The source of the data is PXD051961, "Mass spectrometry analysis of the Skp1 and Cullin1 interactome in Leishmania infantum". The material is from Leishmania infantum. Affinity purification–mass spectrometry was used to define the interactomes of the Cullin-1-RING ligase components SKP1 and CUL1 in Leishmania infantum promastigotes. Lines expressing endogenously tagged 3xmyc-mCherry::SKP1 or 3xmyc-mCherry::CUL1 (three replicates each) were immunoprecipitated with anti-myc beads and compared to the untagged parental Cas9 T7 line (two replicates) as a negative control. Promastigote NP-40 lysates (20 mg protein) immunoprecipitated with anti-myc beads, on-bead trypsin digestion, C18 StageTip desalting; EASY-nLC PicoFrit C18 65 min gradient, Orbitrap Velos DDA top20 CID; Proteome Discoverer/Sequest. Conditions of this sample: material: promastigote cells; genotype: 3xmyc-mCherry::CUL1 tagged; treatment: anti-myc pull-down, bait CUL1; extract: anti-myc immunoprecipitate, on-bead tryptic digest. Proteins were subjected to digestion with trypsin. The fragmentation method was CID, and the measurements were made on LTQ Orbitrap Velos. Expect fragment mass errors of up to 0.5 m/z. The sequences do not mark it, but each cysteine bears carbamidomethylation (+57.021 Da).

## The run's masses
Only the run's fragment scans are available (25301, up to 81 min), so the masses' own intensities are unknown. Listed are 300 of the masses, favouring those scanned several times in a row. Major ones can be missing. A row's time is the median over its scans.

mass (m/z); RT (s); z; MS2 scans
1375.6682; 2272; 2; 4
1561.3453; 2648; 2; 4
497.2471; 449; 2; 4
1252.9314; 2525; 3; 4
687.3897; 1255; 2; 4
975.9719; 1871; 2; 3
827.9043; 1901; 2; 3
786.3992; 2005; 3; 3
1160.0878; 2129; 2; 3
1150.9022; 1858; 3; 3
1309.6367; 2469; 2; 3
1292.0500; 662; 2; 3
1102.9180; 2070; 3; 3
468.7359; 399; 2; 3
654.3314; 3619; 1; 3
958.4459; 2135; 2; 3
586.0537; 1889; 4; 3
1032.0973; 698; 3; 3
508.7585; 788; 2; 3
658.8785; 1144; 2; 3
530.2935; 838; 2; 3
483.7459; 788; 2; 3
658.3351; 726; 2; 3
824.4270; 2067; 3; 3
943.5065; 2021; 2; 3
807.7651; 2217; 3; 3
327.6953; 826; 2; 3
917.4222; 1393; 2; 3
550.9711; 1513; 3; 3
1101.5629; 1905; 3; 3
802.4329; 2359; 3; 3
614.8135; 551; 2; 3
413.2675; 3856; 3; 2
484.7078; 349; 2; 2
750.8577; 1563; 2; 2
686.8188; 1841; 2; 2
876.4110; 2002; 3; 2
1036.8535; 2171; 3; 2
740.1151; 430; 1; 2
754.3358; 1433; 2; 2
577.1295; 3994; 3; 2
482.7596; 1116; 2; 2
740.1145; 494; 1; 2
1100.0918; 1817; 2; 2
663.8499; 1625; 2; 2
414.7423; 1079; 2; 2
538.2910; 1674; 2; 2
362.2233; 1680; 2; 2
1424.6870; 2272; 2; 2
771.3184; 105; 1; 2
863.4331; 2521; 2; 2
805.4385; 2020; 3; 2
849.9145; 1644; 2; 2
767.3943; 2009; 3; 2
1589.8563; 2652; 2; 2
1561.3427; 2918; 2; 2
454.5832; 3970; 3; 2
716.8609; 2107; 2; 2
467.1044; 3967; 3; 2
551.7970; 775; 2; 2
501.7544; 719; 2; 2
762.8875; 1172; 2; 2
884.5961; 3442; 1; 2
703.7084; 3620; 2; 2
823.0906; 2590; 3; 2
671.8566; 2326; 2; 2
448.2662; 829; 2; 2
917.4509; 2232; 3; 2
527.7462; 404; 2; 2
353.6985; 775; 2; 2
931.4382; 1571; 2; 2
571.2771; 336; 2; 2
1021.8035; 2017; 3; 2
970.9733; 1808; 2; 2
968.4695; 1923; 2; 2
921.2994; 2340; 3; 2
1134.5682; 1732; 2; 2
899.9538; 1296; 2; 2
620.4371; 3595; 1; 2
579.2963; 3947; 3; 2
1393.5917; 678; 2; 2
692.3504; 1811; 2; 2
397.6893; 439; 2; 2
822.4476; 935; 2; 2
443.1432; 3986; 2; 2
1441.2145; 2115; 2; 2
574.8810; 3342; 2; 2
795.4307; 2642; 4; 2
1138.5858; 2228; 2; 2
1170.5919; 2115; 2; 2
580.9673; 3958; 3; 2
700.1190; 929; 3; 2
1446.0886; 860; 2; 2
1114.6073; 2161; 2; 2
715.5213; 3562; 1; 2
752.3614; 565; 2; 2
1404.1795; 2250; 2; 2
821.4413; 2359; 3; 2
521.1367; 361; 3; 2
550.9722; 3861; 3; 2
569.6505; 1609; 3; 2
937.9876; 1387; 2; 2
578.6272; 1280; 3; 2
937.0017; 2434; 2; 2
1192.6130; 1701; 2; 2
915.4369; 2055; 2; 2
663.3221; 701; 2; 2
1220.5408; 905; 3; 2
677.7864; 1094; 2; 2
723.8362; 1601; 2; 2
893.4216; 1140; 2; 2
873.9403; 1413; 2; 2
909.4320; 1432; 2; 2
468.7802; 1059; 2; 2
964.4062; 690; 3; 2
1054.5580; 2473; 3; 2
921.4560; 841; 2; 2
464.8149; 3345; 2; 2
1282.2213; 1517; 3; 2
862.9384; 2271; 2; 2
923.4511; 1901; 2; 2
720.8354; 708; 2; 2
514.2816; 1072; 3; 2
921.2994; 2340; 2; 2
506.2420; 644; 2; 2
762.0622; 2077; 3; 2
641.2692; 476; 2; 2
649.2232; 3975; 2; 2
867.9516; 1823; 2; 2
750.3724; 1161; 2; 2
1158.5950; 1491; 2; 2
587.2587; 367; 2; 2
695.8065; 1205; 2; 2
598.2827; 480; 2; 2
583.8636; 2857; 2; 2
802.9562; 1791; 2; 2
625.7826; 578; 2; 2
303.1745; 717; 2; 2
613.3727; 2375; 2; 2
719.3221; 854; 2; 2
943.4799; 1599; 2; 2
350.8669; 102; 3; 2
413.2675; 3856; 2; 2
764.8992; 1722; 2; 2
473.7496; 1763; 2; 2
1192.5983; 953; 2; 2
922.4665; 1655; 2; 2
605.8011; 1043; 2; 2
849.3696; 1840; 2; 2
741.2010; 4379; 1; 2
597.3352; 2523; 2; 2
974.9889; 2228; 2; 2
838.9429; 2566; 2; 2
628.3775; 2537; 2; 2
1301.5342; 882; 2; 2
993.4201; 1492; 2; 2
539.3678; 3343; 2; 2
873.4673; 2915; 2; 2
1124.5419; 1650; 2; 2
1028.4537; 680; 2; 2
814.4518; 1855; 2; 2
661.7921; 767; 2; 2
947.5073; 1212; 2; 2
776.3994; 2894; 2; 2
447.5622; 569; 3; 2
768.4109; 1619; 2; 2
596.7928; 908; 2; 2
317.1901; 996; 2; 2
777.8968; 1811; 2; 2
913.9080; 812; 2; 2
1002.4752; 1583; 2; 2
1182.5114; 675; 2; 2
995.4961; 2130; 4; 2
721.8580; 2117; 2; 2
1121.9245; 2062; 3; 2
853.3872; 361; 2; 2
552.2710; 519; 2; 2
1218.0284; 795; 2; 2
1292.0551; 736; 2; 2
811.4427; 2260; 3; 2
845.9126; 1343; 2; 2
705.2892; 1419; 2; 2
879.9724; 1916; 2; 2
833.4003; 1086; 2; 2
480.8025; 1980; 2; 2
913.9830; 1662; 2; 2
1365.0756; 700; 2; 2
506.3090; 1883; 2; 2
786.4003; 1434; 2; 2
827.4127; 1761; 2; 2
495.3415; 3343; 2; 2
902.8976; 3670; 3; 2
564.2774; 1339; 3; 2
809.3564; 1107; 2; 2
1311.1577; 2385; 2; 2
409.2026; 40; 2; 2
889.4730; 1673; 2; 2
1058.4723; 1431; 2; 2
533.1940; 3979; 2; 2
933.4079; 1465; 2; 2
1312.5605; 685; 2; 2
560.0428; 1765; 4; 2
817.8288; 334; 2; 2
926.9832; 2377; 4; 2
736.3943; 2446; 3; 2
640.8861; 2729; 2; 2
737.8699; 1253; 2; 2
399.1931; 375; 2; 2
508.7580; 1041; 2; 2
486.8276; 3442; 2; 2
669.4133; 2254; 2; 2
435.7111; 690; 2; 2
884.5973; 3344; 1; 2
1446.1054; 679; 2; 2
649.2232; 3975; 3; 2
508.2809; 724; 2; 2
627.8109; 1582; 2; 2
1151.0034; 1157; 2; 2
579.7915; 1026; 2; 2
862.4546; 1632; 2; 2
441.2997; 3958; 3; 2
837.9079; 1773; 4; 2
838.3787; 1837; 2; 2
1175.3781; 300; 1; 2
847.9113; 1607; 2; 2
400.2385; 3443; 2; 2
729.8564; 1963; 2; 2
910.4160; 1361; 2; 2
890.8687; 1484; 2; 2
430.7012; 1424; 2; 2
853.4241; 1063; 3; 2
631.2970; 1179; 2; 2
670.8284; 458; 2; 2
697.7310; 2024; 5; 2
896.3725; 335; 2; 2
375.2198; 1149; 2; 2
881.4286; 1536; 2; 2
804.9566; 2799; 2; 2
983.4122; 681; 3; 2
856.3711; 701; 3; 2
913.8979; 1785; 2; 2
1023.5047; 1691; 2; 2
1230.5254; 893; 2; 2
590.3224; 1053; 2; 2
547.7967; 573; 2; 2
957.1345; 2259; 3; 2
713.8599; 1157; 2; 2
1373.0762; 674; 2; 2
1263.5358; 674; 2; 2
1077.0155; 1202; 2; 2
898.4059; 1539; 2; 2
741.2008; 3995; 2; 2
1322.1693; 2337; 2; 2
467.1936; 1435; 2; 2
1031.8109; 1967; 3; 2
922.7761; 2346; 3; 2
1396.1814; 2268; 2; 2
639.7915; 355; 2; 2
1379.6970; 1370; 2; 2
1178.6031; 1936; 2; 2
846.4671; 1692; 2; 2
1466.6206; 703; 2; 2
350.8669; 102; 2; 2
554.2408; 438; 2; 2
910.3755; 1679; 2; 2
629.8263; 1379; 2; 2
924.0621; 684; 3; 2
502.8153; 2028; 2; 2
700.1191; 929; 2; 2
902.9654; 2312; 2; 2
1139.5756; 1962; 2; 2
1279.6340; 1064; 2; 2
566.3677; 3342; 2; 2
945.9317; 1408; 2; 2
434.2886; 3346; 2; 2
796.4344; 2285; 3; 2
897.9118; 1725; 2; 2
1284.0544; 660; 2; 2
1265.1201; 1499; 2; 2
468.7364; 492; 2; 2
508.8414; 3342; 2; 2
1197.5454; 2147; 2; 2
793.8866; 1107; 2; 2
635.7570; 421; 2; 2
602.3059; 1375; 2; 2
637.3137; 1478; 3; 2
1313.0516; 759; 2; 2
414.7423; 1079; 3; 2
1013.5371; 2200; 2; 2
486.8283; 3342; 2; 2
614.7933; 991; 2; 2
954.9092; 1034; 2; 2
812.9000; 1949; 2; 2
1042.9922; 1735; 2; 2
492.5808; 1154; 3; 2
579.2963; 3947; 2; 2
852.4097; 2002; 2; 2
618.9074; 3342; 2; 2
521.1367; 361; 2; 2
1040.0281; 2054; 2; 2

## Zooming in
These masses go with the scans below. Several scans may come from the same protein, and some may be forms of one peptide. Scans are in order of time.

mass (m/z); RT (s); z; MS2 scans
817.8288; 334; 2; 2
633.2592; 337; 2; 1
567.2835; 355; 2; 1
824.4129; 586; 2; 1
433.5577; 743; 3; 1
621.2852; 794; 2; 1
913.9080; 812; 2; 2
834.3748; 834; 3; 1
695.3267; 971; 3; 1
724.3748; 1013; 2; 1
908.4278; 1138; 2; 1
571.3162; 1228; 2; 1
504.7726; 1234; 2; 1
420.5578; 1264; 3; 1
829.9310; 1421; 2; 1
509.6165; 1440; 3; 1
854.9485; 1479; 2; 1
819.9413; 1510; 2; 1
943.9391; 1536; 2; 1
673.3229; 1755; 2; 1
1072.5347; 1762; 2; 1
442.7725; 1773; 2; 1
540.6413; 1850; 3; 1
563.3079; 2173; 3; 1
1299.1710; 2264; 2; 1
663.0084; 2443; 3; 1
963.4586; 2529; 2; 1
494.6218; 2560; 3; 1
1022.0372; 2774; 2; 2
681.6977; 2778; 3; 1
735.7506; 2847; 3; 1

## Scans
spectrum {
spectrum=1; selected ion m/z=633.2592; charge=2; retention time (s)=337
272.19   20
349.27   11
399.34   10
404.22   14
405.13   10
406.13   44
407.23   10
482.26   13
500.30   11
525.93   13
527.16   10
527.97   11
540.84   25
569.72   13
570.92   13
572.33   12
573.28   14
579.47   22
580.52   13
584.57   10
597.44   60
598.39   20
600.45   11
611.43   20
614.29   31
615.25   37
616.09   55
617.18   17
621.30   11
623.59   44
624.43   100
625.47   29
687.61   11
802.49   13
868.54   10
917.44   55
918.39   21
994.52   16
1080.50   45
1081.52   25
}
Peak assignments:
624.43 parent-H2O 2+
917.44 y8
1080.50 y9
1081.52 y9 M+1
540.84 y9 2+
579.47 b5
918.39 y8 M+1
272.19 y2
994.52 b9
802.49 y7
572.33 y5
349.27 b3
687.61 y6
Potential peptides:
* NAYDDDGDQPR (confident, 99%)
From: Heat_shock_protein_DNAJ_-_putative (LINF_270032200, A0A6L0XT40)

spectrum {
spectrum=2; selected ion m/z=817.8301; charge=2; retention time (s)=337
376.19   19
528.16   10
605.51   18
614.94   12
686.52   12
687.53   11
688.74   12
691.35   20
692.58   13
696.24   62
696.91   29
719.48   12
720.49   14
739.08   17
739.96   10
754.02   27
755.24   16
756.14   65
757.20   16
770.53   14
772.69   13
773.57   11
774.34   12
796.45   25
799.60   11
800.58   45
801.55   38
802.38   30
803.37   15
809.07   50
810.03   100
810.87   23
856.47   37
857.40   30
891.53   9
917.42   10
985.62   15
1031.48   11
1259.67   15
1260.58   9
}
Peak assignments:
696.24 y14 2+
809.07 parent-H2O 2+
856.47 y9
376.19 y4
605.51 y7
1259.67 b12
719.48 y8
1260.58 b12 M+1
Potential peptides:
* [+42.0106]-SDYGDAQHNGGDSGGR (probable, 90%)
From: RNA helicase (LINJ_07_0130, A4HT33)

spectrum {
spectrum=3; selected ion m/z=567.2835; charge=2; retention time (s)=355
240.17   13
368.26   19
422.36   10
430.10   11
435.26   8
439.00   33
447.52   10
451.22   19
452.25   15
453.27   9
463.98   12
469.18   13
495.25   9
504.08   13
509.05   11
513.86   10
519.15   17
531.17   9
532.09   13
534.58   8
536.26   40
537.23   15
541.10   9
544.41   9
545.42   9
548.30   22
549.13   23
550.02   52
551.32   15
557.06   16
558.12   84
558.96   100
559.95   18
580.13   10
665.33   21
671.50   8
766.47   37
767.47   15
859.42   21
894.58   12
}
Peak assignments:
558.12 parent-H2O 2+
536.26 y4
766.47 y6
439.00 y7-H2O 2+
859.42 b7
665.33 y5
368.26 b3
451.22 b4-H2O
537.23 y4 M+1
767.47 y6 M+1
469.18 b4
240.17 b2
894.58 y7
422.36 y3
Potential peptides:
* [-17.0265]-QQQTENFKK (confident, 99%)
From: Putative 60S ribosomal protein L7 (LINJ_26_0150, A4I1V4)

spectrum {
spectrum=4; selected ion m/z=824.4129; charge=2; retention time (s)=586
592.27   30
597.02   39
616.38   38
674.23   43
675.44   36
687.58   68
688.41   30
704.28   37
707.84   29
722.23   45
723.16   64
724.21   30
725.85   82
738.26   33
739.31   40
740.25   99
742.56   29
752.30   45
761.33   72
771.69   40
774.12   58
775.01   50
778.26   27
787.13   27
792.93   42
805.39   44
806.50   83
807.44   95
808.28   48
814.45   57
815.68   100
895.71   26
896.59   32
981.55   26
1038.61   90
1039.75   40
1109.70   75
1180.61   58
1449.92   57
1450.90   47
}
Peak assignments:
815.68 parent-H2O 2+
1038.61 y11
1109.70 y12
1180.61 y13
774.12 y17 2+
1449.92 y16
1450.90 y16 M+1
752.30 y7
1039.75 y11 M+1
896.59 b11
592.27 b7-H2O
981.55 y10
Potential peptides:
* TPPTAAAGSAASTTTTNK (probable, 90%)
From: U3 small nucleolar RNA-associated protein 6 N-terminal domain-containing protein (LINJ_35_1980, A4IB97)

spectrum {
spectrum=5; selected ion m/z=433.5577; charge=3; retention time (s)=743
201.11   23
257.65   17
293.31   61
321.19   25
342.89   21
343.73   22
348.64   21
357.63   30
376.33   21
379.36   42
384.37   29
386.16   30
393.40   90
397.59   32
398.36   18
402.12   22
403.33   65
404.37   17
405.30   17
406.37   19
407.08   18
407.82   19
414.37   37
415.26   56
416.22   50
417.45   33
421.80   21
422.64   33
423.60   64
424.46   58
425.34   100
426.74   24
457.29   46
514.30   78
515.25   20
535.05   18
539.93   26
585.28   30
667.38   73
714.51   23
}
Peak assignments:
393.40 b8 2+
514.30 y5
293.31 y6 2+
457.29 y4
386.16 y3
585.28 y6
357.63 b7 2+
384.37 b8-H2O 2+
714.51 b7
421.80 b9 2+
342.89 y7 2+
515.25 y5 M+1
257.65 y5 2+
Potential peptides:
* GSFHSVVAGANPR (probable, 90%)
From: Uncharacterized protein (LINJ_27_0230, A0A381MKM9)

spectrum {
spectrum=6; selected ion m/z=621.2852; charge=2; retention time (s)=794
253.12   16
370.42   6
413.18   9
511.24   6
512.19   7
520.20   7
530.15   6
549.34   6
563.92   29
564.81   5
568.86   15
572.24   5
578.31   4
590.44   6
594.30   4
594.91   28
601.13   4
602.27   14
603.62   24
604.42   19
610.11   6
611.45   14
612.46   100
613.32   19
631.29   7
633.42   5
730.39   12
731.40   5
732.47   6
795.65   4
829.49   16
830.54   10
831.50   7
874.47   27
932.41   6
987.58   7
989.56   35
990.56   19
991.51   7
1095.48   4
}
Peak assignments:
612.46 parent-H2O 2+
989.56 y8
563.92 y9 2+
990.56 y8 M+1
829.49 y7
253.12 b2
611.45 b5
730.39 y6
830.54 y7 M+1
413.18 b3
631.29 y5
512.19 b4
530.15 y4
932.41 b8
731.40 y6 M+1
1095.48 b9
594.30 b5-NH3
Potential peptides:
* DHCVVTGYYK (confident, 99%)
From: Putative fibrillarin (LINJ_19_0090, E9AGR2)

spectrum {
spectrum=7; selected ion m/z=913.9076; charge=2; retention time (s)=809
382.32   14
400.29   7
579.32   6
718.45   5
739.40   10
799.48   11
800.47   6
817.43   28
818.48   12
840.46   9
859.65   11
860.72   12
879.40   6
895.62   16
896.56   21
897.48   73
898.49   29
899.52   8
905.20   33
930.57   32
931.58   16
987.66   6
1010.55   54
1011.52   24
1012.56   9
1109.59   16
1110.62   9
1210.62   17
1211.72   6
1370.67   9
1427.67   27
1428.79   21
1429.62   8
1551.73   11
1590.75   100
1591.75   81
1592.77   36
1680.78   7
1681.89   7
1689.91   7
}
Peak assignments:
1590.75 y14
1591.75 y14 M+1
897.48 y8
1010.55 y9
905.20 parent-H2O 2+
930.57 b8
898.49 y8 M+1
817.43 b7
1427.67 y13
1011.52 y9 M+1
1428.79 y13 M+1
1210.62 y11
1109.59 y10
931.58 b8 M+1
382.32 b3-H2O
818.48 b7 M+1
1551.73 b14
799.48 b7-H2O
739.40 y6
1110.62 y10 M+1
1370.67 y12
840.46 y7
1681.89 b15 M+1
1680.78 b15
1689.91 y15
400.29 b3
879.40 y8-H2O
579.32 y5
1211.72 y11 M+1
987.66 b9
800.47 b7-H2O M+1
718.45 b6
Potential peptides:
* HVYGCTVIGTCSSEEK (confident, 99%)
From: Oxidoreductase_-_putative (LINF_360050900, A0A6L0Y2L2)

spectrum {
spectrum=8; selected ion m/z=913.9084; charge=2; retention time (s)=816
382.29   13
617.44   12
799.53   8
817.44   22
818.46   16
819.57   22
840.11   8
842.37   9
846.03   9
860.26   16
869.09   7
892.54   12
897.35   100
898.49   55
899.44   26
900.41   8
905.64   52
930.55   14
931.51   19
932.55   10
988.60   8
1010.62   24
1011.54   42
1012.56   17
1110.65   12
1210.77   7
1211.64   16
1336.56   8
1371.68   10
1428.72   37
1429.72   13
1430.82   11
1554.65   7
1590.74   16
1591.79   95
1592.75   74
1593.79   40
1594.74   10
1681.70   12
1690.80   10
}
The same precursor as scan 7 and at about the same time. The peaks in common include scan 7's b7, b8, y8, y9, y11 and y14.
Peak assignments:
897.35 y8
898.49 y8 M+1
1010.62 y9
817.44 b7
1590.74 y14
930.55 b8
382.29 b3-H2O
617.44 b5
799.53 b7-H2O
1210.77 y11
Potential peptides:
* HVYGCTVIGTCSSEEK (probable, 90%)
From: Oxidoreductase_-_putative (LINF_360050900, A0A6L0Y2L2)

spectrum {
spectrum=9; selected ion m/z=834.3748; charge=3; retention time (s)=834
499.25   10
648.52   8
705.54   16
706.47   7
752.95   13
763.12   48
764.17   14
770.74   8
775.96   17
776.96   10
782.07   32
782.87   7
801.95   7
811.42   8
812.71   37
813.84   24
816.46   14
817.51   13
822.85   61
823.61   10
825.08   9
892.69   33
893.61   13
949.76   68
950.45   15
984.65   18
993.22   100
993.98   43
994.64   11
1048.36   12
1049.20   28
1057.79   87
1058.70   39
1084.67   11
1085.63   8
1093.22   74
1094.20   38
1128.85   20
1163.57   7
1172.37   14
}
Peak assignments:
993.22 y19 2+
1057.79 y20 2+
1093.22 y21 2+ or b22 2+
949.76 y18 2+
763.12 y15 2+
812.71 y16 2+
892.69 y17 2+
782.07 y23 3+
1128.85 y22 2+ or b23 2+
705.54 y14 2+ or y20 3+
1172.37 y23 2+
752.95 y22 3+
499.25 b6-H2O
648.52 y13 2+
Potential peptides:
* GTSAAESNCVDNSNAGDHGVIQAAR (confident, 99%)
From: Large ribosomal subunit protein uL29m (LINF_040007800, A0A6L0WI83)

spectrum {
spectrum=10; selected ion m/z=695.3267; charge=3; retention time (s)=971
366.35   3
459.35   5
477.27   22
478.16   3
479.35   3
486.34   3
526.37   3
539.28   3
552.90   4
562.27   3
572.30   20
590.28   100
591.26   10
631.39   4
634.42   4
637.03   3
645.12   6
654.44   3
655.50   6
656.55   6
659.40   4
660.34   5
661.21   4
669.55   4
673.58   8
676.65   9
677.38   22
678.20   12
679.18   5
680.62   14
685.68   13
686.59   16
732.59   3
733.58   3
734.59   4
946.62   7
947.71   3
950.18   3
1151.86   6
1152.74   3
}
Peak assignments: none
Potential peptides: unassigned

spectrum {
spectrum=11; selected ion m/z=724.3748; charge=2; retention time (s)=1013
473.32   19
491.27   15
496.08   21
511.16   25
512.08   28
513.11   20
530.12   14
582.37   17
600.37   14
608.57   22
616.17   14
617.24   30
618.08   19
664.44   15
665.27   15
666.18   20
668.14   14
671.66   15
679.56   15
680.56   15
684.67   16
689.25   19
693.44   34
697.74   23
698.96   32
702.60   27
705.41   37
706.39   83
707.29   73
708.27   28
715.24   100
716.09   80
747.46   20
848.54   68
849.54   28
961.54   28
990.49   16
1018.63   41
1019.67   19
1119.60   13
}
Peak assignments:
715.24 parent-H2O 2+
848.54 y7
1018.63 y9
849.54 y7 M+1
961.54 y8
747.46 y6
1019.67 y9 M+1
582.37 b6-H2O
600.37 b6
668.14 y12 2+
1119.60 y10
Potential peptides:
* LTNTGITNEELSR (confident, 99%)
From: Leucine-rich_repeat_protein_-_putative (LINF_340011100, A0A6L0XPY3)

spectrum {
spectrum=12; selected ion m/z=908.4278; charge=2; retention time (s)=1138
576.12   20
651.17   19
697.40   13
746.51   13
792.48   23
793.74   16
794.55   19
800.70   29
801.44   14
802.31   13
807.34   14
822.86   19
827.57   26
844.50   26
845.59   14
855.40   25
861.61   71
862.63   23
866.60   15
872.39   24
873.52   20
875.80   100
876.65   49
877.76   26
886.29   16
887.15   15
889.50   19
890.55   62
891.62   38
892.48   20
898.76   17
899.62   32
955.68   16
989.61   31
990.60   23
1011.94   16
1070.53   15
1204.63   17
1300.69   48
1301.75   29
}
Peak assignments:
861.61 y8
1300.69 y12
899.62 parent-H2O 2+
989.61 y9
1301.75 y12 M+1
844.50 y8-NH3
827.57 b8
990.60 y9 M+1
862.63 y8 M+1
651.17 y12 2+
955.68 b9
1070.53 b10
845.59 y8-NH3 M+1
746.51 y7
Potential peptides:
* ATLDDPDVQN[+0.9840]GITQGDR (likely, 70%)
* something else (unlikely, 30%)
From: Heat shock 70 kDa protein (LINF_260017400, A0A6L0XHB0), if the peptide is right

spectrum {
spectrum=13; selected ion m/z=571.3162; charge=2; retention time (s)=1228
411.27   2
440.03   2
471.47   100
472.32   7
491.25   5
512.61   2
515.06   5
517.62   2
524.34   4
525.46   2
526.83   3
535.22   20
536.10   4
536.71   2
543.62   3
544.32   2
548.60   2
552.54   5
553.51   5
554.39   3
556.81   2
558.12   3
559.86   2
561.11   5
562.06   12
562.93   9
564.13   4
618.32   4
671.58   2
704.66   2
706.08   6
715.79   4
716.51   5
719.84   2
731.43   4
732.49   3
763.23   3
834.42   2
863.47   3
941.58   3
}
Peak assignments:
471.47 y9 2+
562.06 parent-H2O 2+
618.32 y6
524.34 b5
731.43 y7
941.58 y9
411.27 b4
Potential peptides:
* LSPLIDDAAAR (probable, 90%)
From: Hypothetical_protein_-_conserved (LINF_300011600, A0A6L0XUD8)

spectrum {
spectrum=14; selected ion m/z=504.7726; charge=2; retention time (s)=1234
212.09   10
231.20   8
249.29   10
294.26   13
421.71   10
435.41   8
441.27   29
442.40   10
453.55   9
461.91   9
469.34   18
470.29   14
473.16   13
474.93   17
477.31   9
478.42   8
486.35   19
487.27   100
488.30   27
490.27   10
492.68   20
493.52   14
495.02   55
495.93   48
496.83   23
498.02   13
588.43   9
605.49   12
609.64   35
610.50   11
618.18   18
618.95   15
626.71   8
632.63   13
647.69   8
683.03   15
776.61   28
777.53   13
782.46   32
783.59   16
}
Peak assignments: none
Potential peptides: not identified

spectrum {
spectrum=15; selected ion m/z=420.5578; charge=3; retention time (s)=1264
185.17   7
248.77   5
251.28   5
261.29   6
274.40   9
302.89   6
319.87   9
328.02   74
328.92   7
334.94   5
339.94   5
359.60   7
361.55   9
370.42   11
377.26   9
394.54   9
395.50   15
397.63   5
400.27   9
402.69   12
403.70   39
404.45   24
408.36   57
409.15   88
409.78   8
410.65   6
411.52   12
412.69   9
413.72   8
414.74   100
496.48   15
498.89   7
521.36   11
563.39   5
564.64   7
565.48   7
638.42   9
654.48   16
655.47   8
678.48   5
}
Peak assignments:
414.74 parent-H2O 3+
408.36 y3
496.48 y8-H2O 2+ or a4
370.42 b6 2+
521.36 y4
638.42 b5
361.55 b6-H2O 2+
319.87 b5 2+
261.29 y2
251.28 b2
Potential peptides:
* IHCLNTLFNK (probable, 95%)
From: Probable eukaryotic initiation factor 4A (LINF_350008800, A0A6L0XPS4)

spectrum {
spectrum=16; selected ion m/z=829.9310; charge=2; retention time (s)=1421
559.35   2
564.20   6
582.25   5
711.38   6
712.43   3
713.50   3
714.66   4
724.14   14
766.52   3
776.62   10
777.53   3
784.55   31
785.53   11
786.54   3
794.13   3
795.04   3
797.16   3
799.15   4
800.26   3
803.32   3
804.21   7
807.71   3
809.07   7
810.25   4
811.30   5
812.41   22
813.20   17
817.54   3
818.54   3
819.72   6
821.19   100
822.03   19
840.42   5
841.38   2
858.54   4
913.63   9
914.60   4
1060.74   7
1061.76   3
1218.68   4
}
Peak assignments:
821.19 parent-H2O 2+
784.55 y7
785.53 y7 M+1
913.63 y8
1060.74 y9
582.25 b6-NH3
858.54 b8-NH3
914.60 y8 M+1
1218.68 y11
1061.76 y9 M+1
766.52 y7-H2O
559.35 y5
Potential peptides:
* QPNTGTFEPQTGLIR (probable, 90%)
From: TsaA-like domain-containing protein (LINJ_22_0460, A4HZT6)

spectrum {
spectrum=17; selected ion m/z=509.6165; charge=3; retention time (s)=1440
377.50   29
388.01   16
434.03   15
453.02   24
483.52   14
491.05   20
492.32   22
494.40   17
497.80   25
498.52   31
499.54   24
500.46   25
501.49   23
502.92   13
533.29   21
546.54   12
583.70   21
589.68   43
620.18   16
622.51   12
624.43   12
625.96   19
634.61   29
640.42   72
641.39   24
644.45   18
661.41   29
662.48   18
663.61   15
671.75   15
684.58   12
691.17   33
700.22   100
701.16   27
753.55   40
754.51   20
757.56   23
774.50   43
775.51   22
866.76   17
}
Peak assignments:
700.22 y12 2+
640.42 y5
774.50 b7
753.55 y6
691.17 b12 2+
377.50 y6 2+
634.61 b11 2+
661.41 b6
497.80 y8 2+
641.39 y5 M+1
775.51 b7 M+1
533.29 b5
754.51 y6 M+1
388.01 b7 2+
434.03 y7 2+
671.75 y11 2+
Potential peptides:
* KGEAFQLLQDHIK (confident, 99%)
From: Mitochondrial_RNA_binding_protein_-_putative (LINF_230015400, A0A6L0XE46)

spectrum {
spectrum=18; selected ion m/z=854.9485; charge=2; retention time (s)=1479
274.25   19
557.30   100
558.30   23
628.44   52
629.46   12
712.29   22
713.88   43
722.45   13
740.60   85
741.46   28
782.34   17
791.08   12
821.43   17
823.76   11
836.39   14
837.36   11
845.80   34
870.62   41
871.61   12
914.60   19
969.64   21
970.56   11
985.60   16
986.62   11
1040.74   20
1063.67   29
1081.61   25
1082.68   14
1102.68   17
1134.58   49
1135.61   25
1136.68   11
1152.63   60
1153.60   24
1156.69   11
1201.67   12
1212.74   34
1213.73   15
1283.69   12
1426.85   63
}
Peak assignments:
557.30 y5
740.60 y15 2+ or b9
1152.63 b13
628.44 y6
1134.58 b13-H2O
870.62 y8
1212.74 y12
845.80 parent-H2O 2+
1063.67 b12-H2O
1135.61 b13-H2O M+1
1081.61 b12
1153.60 b13 M+1
558.30 y5 M+1
969.64 y9
1040.74 y10
274.25 y2
821.43 b10-H2O
1213.73 y12 M+1
1082.68 b12 M+1
722.45 b9-H2O
1283.69 y13
629.46 y6 M+1
871.61 y8 M+1
791.08 y16 2+
970.56 y9 M+1
Potential peptides:
* AGTPVAGDAVELAPADVR (confident, 99%)
From: Hypothetical_protein_-_conserved (LINF_210023600, A0A6L0XD12)

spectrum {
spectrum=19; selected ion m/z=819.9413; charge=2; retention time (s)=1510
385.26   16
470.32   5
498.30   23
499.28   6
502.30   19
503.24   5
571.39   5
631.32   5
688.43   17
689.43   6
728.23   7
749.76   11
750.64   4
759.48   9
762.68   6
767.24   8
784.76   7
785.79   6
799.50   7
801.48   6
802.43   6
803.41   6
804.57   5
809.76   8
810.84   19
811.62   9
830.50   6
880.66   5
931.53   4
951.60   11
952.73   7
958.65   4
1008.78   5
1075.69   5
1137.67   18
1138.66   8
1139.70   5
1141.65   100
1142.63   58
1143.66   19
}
Peak assignments:
1141.65 y11
1142.63 y11 M+1
498.30 b5
502.30 y4
810.84 parent-H2O 2+
1137.67 b12
688.43 y6
385.26 b4
951.60 b10
759.48 y7
1138.66 b12 M+1
952.73 b10 M+1
689.43 y6 M+1
830.50 y8
499.28 b5 M+1
503.24 y4 M+1
631.32 y5
470.32 a5
571.39 y11 2+
880.66 b9
931.53 y9
Potential peptides:
* AIEAIPLTAAGEPTER (confident, 99%)
From: Peptidyl-prolyl cis-trans isomerase (CYP10, A4IDA1)

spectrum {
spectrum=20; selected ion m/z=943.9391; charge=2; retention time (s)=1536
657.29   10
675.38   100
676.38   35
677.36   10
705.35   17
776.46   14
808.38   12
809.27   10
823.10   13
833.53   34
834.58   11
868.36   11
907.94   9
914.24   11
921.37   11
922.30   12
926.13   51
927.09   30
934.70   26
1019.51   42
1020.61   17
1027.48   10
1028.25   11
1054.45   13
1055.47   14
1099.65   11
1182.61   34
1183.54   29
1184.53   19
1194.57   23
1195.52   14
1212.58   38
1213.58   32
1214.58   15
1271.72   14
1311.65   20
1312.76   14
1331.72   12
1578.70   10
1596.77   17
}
Peak assignments:
675.38 y7
1019.51 y11
1212.58 b11
676.38 y7 M+1
833.53 y9
1182.61 y12
1213.58 b11 M+1
1183.54 y12 M+1
1194.57 b11-H2O
1311.65 y13
705.35 b6
1596.77 b15
1020.61 y11 M+1
1312.76 y13 M+1
1195.52 b11-H2O M+1
776.46 y8
1054.45 b9
823.10 y16 2+
921.37 b8-H2O
834.58 y9 M+1
868.36 b7
1578.70 b15-H2O
Potential peptides:
* EIADFEYADGTPSSISGK (probable, 90%)
From: Hypothetical_protein_-_conserved (LINF_130006300, A0A6L0WQQ4)

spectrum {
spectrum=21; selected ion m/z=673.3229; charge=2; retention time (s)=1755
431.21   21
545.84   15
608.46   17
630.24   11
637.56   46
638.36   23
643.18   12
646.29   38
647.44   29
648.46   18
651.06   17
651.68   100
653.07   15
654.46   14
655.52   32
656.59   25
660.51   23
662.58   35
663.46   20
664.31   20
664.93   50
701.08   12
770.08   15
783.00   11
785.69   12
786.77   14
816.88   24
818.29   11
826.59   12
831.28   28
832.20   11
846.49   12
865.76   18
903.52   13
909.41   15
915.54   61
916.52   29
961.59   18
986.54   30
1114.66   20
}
Peak assignments:
915.54 y7
655.52 y5
986.54 y8
916.52 y7 M+1
431.21 b4
664.31 parent-H2O 2+
1114.66 y9
Potential peptides:
* ACQAPYFSVFR (confident, 99%)
From: Hypothetical_protein_-_conserved (LINF_340013300, A0A6L0XYQ8)

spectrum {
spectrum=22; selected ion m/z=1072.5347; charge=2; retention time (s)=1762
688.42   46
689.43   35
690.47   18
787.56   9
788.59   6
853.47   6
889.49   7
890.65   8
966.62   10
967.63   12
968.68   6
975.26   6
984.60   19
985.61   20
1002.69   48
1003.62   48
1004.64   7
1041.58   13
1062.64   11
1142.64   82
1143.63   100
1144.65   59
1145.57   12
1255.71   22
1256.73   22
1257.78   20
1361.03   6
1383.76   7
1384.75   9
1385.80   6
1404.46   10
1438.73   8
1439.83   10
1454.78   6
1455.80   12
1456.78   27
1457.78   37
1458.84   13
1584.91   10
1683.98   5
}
Peak assignments:
1142.64 y10
1002.69 b10
688.42 y6
1456.78 b14
1255.71 y11
985.61 y18 2+ or b10-NH3
984.60 b10-H2O
1439.83 b14-NH3
787.56 y7
1438.73 b14-H2O
889.49 b9
1383.76 y12
1454.78 y13
Potential peptides:
* SSTSVVEAQLPEEVPEGMVR (probable, 90%)
From: Oxidoreductase_-_putative (LINF_360050900, A0A6L0Y2L2)

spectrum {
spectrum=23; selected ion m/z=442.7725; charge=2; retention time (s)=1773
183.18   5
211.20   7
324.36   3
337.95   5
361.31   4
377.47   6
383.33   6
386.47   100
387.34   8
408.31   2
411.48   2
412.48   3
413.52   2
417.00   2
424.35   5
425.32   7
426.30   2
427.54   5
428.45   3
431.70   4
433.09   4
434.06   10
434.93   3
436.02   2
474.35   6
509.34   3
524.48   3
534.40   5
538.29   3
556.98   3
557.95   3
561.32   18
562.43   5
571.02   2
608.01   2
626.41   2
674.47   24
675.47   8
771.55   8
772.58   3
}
Peak assignments:
386.47 y6 2+
674.47 y5
561.32 y4
434.06 parent-H2O 2+
675.47 y5 M+1
771.55 y6
211.20 b2
383.33 a4
474.35 y3
562.43 y4 M+1
183.18 a2
361.31 y2
772.58 y6 M+1
324.36 b3
524.48 b5
Potential peptides:
* LPLSLWR (confident, 98%)
From: U3 small nucleolar RNA-associated protein 6 N-terminal domain-containing protein (LINJ_35_1980, A4IB97)

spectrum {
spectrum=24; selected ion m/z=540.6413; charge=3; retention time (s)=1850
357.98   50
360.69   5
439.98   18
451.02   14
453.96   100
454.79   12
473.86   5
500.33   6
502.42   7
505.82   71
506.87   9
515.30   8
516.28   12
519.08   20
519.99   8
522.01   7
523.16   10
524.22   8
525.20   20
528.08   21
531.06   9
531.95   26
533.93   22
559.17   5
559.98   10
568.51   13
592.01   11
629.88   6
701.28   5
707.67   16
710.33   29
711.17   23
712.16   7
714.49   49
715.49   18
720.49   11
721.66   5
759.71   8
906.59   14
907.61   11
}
Peak assignments:
453.96 b9 2+
505.82 y9-H2O 2+
357.98 y6 2+
714.49 y6
715.49 y6 M+1
906.59 b9
451.02 y7 2+
720.49 b8
592.01 y11 2+
502.42 b10 2+
360.69 b8 2+
559.17 b11 2+
721.66 b8 M+1
Potential peptides:
* RPAIPGGAWPLESLR (possible, 50%)
* something else (possible, 50%)
From: Large ribosomal subunit protein uL29m (LINF_040007800, A0A6L0WI83), if the peptide is right

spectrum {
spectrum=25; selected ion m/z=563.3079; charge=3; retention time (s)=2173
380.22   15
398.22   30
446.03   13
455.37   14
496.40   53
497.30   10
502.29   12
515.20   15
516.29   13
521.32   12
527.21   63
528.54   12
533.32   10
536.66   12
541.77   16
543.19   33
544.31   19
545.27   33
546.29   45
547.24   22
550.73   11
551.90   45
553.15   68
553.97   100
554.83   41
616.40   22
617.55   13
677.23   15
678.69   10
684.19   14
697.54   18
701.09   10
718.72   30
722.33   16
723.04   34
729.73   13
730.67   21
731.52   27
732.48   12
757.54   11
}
Peak assignments:
496.40 y8 2+
731.52 y12 2+
616.40 y5
697.54 b6
515.20 y4
455.37 b4
446.03 y7 2+
757.54 b13 2+
701.09 b12 2+
Potential peptides:
* LIDLLETNCTNLLR (probable, 90%)
From: RNA helicase (LINJ_07_0130, A4HT33)

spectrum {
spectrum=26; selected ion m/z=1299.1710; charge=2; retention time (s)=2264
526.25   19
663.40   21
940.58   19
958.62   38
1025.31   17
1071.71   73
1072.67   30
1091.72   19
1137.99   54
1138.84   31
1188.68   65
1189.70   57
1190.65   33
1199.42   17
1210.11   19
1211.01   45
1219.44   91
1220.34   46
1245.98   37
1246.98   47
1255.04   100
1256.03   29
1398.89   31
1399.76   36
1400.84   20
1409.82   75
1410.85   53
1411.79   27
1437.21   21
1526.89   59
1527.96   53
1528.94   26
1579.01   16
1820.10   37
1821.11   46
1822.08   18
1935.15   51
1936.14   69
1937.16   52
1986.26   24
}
Peak assignments:
1255.04 b22 2+
1219.44 b21 2+
1409.82 b12
1071.71 b9
1936.14 b17 M+1
1188.68 y11
1526.89 y14
1189.70 y11 M+1
1137.99 b20 2+
1527.96 y14 M+1
1410.85 b12 M+1
1935.15 b17
1821.11 b16 M+1
958.62 b8
1820.10 b16
1398.89 y13
1072.67 b9 M+1
663.40 y6
1091.72 y10
940.58 b8-H2O
Potential peptides:
* IEQELDTEIKPIPAEIDPELYAA (probable, 90%)
From: Probable eukaryotic initiation factor 4A (LINF_350008800, A0A6L0XPS4)

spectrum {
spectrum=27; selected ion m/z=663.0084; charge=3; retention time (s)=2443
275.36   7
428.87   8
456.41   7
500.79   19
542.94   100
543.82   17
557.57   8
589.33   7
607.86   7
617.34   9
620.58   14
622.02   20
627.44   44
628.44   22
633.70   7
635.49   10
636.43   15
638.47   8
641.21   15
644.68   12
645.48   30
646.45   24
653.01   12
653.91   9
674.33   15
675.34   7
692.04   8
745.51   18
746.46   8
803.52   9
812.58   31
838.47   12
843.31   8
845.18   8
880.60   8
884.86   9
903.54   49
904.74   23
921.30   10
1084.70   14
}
Peak assignments:
542.94 y9 2+
903.54 b8
812.58 b14 2+
622.02 b11 2+
500.79 b9 2+
745.51 y6
641.21 y11 2+
674.33 y5
1084.70 y9
921.30 b16 2+
803.52 b14-H2O 2+
557.57 b10 2+
746.46 y6 M+1
675.34 y5 M+1
Potential peptides:
* DIVHELPVPLEAFYCGK (confident, 99%)
From: Heat_shock_protein_DNAJ_-_putative (LINF_270032200, A0A6L0XT40)

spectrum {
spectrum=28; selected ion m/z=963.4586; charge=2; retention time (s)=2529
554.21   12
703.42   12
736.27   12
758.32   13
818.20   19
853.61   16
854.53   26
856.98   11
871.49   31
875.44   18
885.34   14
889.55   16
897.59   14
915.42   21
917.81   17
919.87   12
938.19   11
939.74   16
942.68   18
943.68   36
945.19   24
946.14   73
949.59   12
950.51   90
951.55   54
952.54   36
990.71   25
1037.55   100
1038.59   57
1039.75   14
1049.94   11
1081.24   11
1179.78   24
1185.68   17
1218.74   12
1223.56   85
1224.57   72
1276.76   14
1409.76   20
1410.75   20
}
Peak assignments:
1037.55 y10
950.51 y9
1223.56 y11
1224.57 y11 M+1
1038.59 y10 M+1
951.55 y9 M+1
871.49 b8-H2O
1410.75 y12 M+1
1409.76 y12
853.61 y8
889.55 b8
703.42 b7
Potential peptides:
* LSSSAAWWSPGSWFGSGR (probable, 90%)
From: Hypothetical_protein_-_conserved (LINF_340013300, A0A6L0XYQ8)

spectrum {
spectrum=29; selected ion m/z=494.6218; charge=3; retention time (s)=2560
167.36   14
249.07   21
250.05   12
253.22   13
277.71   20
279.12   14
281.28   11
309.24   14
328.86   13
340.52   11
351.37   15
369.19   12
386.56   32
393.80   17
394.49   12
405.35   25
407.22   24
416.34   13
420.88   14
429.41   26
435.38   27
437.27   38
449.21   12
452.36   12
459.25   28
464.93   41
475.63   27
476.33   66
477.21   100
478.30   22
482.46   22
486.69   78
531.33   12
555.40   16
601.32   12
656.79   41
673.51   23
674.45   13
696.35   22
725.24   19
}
Peak assignments:
464.93 y8 2+
656.79 y12 2+
437.27 b5-H2O
429.41 y7 2+
405.35 b9 2+
673.51 y5
696.35 b8
393.80 y6 2+
416.34 y3
674.45 y5 M+1
Potential peptides:
* GIANVVAALEQLQR (probable, 90%)
From: Trifunctional_enzyme_alpha_subunit_-_mitochondrial_precursor-like_protein (LINF_260020500, A0A6L0XL90)

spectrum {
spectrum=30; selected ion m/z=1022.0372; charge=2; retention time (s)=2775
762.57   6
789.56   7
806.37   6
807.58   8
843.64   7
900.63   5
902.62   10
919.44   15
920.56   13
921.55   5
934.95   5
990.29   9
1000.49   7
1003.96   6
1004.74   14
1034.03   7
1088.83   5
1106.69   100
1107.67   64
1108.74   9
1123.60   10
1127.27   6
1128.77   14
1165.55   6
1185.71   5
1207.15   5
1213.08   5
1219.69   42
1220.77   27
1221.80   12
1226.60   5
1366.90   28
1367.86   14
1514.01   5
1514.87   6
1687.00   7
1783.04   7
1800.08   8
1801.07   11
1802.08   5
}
Peak assignments:
1106.69 y9
1107.67 y9 M+1
1219.69 y10
1366.90 y11
1220.77 y10 M+1
919.44 b9-H2O
1367.86 y11 M+1
1801.07 b16 M+1
807.58 b8-NH3
1800.08 b16
1687.00 b15
1783.04 b16-NH3
806.37 b8-H2O
1514.87 y12 M+1
1514.01 y12
1088.83 y9-H2O
Potential peptides:
* SASLNGFFLPQFYDVIPK (probable, 90%)
From: Oxidoreductase_-_putative (LINF_360050900, A0A6L0Y2L2)

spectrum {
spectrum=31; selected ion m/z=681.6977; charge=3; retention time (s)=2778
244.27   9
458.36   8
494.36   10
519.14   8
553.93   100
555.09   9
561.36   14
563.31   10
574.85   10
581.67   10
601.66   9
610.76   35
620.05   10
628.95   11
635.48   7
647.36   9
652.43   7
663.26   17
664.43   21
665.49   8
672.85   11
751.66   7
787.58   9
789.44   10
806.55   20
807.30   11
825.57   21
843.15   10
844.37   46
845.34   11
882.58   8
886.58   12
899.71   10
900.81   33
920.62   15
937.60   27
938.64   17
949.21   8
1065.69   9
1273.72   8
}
Peak assignments:
553.93 y9 2+
844.37 b15 2+
610.76 y10 2+
900.81 b16 2+
937.60 b9
938.64 b9 M+1
581.67 b11 2+
843.15 y14 2+
899.71 y15 2+
244.27 y2
949.21 b17 2+
Potential peptides:
* SASLNGFFLPQFYDVIPK (probable, 90%)
From: Oxidoreductase_-_putative (LINF_360050900, A0A6L0Y2L2)

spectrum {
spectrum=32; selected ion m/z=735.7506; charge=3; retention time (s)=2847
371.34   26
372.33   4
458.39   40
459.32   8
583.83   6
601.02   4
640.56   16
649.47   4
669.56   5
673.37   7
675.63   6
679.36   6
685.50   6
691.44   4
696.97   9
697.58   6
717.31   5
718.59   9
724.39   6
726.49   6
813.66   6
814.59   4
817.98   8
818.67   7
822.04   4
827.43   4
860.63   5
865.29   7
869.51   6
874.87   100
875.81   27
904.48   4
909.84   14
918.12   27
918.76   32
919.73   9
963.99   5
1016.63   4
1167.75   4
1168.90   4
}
Peak assignments:
874.87 b18 2+
458.39 y4
918.12 y18 2+ or b19 2+
371.34 y3 or b4
640.56 b14 2+
696.97 b15 2+
459.32 y4 M+1
817.98 b17 2+
583.83 b13 2+
685.50 y6
813.66 y7
Potential peptides:
* IGEATDPAVAAAVLLQNISPVR (possible, 60%)
* something else (possible, 40%)
From: Domain_of_uncharacterized_function_(DUF4139)_-_pu tative (LINF_300014900, A0A6L0XL00), if the peptide is right

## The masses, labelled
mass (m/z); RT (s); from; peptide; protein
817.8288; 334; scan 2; [+42.0106]-SDYGDAQHNGGDSGGR; RNA helicase (A4HT33)
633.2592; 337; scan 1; NAYDDDGDQPR; Heat_shock_protein_DNAJ_-_putative (A0A6L0XT40)
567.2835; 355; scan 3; [-17.0265]-QQQTENFKK; Putative 60S ribosomal protein L7 (A4I1V4)
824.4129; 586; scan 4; TPPTAAAGSAASTTTTNK; U3 small nucleolar RNA-associated protein 6 N-terminal domain-containing protein (A4IB97)
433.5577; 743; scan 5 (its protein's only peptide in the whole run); GSFHSVVAGANPR; Uncharacterized protein (A0A381MKM9) (rests on one peptide)
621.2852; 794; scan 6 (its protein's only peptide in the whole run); DHCVVTGYYK; Putative fibrillarin (E9AGR2) (rests on one peptide)
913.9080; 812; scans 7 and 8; HVYGCTVIGTCSSEEK; Oxidoreductase_-_putative (A0A6L0Y2L2)
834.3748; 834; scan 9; GTSAAESNCVDNSNAGDHGVIQAAR; Large ribosomal subunit protein uL29m (A0A6L0WI83)
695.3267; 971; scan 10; unknown; -
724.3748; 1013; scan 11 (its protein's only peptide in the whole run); LTNTGITNEELSR; Leucine-rich_repeat_protein_-_putative (A0A6L0XPY3) (rests on one peptide)
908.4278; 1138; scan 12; ATLDDPDVQN[+0.9840]GITQGDR (uncertain); Heat shock 70 kDa protein (A0A6L0XHB0), if the peptide is right
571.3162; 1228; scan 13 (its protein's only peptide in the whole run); LSPLIDDAAAR; Hypothetical_protein_-_conserved (A0A6L0XUD8) (rests on one peptide)
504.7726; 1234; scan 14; unknown; -
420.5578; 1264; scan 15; IHCLNTLFNK; Probable eukaryotic initiation factor 4A (A0A6L0XPS4)
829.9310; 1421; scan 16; QPNTGTFEPQTGLIR; TsaA-like domain-containing protein (A4HZT6)
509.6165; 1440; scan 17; KGEAFQLLQDHIK; Mitochondrial_RNA_binding_protein_-_putative (A0A6L0XE46)
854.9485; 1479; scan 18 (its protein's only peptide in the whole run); AGTPVAGDAVELAPADVR; Hypothetical_protein_-_conserved (A0A6L0XD12) (rests on one peptide)
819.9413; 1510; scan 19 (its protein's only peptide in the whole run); AIEAIPLTAAGEPTER; CYP10 (rests on one peptide)
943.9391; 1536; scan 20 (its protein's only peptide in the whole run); EIADFEYADGTPSSISGK; Hypothetical_protein_-_conserved (A0A6L0WQQ4) (rests on one peptide)
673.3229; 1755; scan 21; ACQAPYFSVFR; Hypothetical_protein_-_conserved (A0A6L0XYQ8)
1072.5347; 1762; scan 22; SSTSVVEAQLPEEVPEGMVR; Oxidoreductase_-_putative (A0A6L0Y2L2)
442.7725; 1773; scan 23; LPLSLWR; U3 small nucleolar RNA-associated protein 6 N-terminal domain-containing protein (A4IB97)
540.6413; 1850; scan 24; RPAIPGGAWPLESLR (only a guess); Large ribosomal subunit protein uL29m (A0A6L0WI83), if the peptide is right
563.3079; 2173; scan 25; LIDLLETNCTNLLR; RNA helicase (A4HT33)
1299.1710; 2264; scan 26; IEQELDTEIKPIPAEIDPELYAA; Probable eukaryotic initiation factor 4A (A0A6L0XPS4)
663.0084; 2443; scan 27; DIVHELPVPLEAFYCGK; Heat_shock_protein_DNAJ_-_putative (A0A6L0XT40)
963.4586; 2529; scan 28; LSSSAAWWSPGSWFGSGR; Hypothetical_protein_-_conserved (A0A6L0XYQ8)
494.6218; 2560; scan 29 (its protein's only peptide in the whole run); GIANVVAALEQLQR; Trifunctional_enzyme_alpha_subunit_-_mitochondrial_precursor-like_protein (A0A6L0XL90) (rests on one peptide)
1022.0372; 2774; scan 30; SASLNGFFLPQFYDVIPK; Oxidoreductase_-_putative (A0A6L0Y2L2)
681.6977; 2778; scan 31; SASLNGFFLPQFYDVIPK; Oxidoreductase_-_putative (A0A6L0Y2L2)
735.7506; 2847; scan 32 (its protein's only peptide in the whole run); IGEATDPAVAAAVLLQNISPVR (uncertain); Domain_of_uncharacterized_function_(DUF4139)_-_pu tative (A0A6L0XL00), if the peptide is right (rests on one peptide)

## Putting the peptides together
- Scans 1 and 27: 2 peptides of Heat_shock_protein_DNAJ_-_putative (LINF_270032200, A0A6L0XT40). These scans cover residues 105-121 and 377-387 of its 396 residues.
- Scans 2 and 25: 2 peptides of RNA helicase (LINJ_07_0130, A4HT33). These scans cover residues 2-17 and 263-276 of its 485 residues.
- Scans 4 and 23: 2 peptides of U3 small nucleolar RNA-associated protein 6 N-terminal domain-containing protein (LINJ_35_1980, A4IB97). These scans cover residues 499-516 and 755-761 of its 1061 residues.
- Scans 7, 8, 22, 30 and 31: 3 peptides of Oxidoreductase_-_putative (LINF_360050900, A0A6L0Y2L2). These scans cover residues 21-40, 168-183 and 273-290 of its 340 residues.
- Scans 15 and 26: 2 peptides of Probable eukaryotic initiation factor 4A (LINF_350008800, A0A6L0XPS4). These scans cover residues 256-265 and 383-405 of its 405 residues.
- Scans 21 and 28: 2 peptides of Hypothetical_protein_-_conserved (LINF_340013300, A0A6L0XYQ8). These scans cover residues 24-34 and 250-267 of its 469 residues.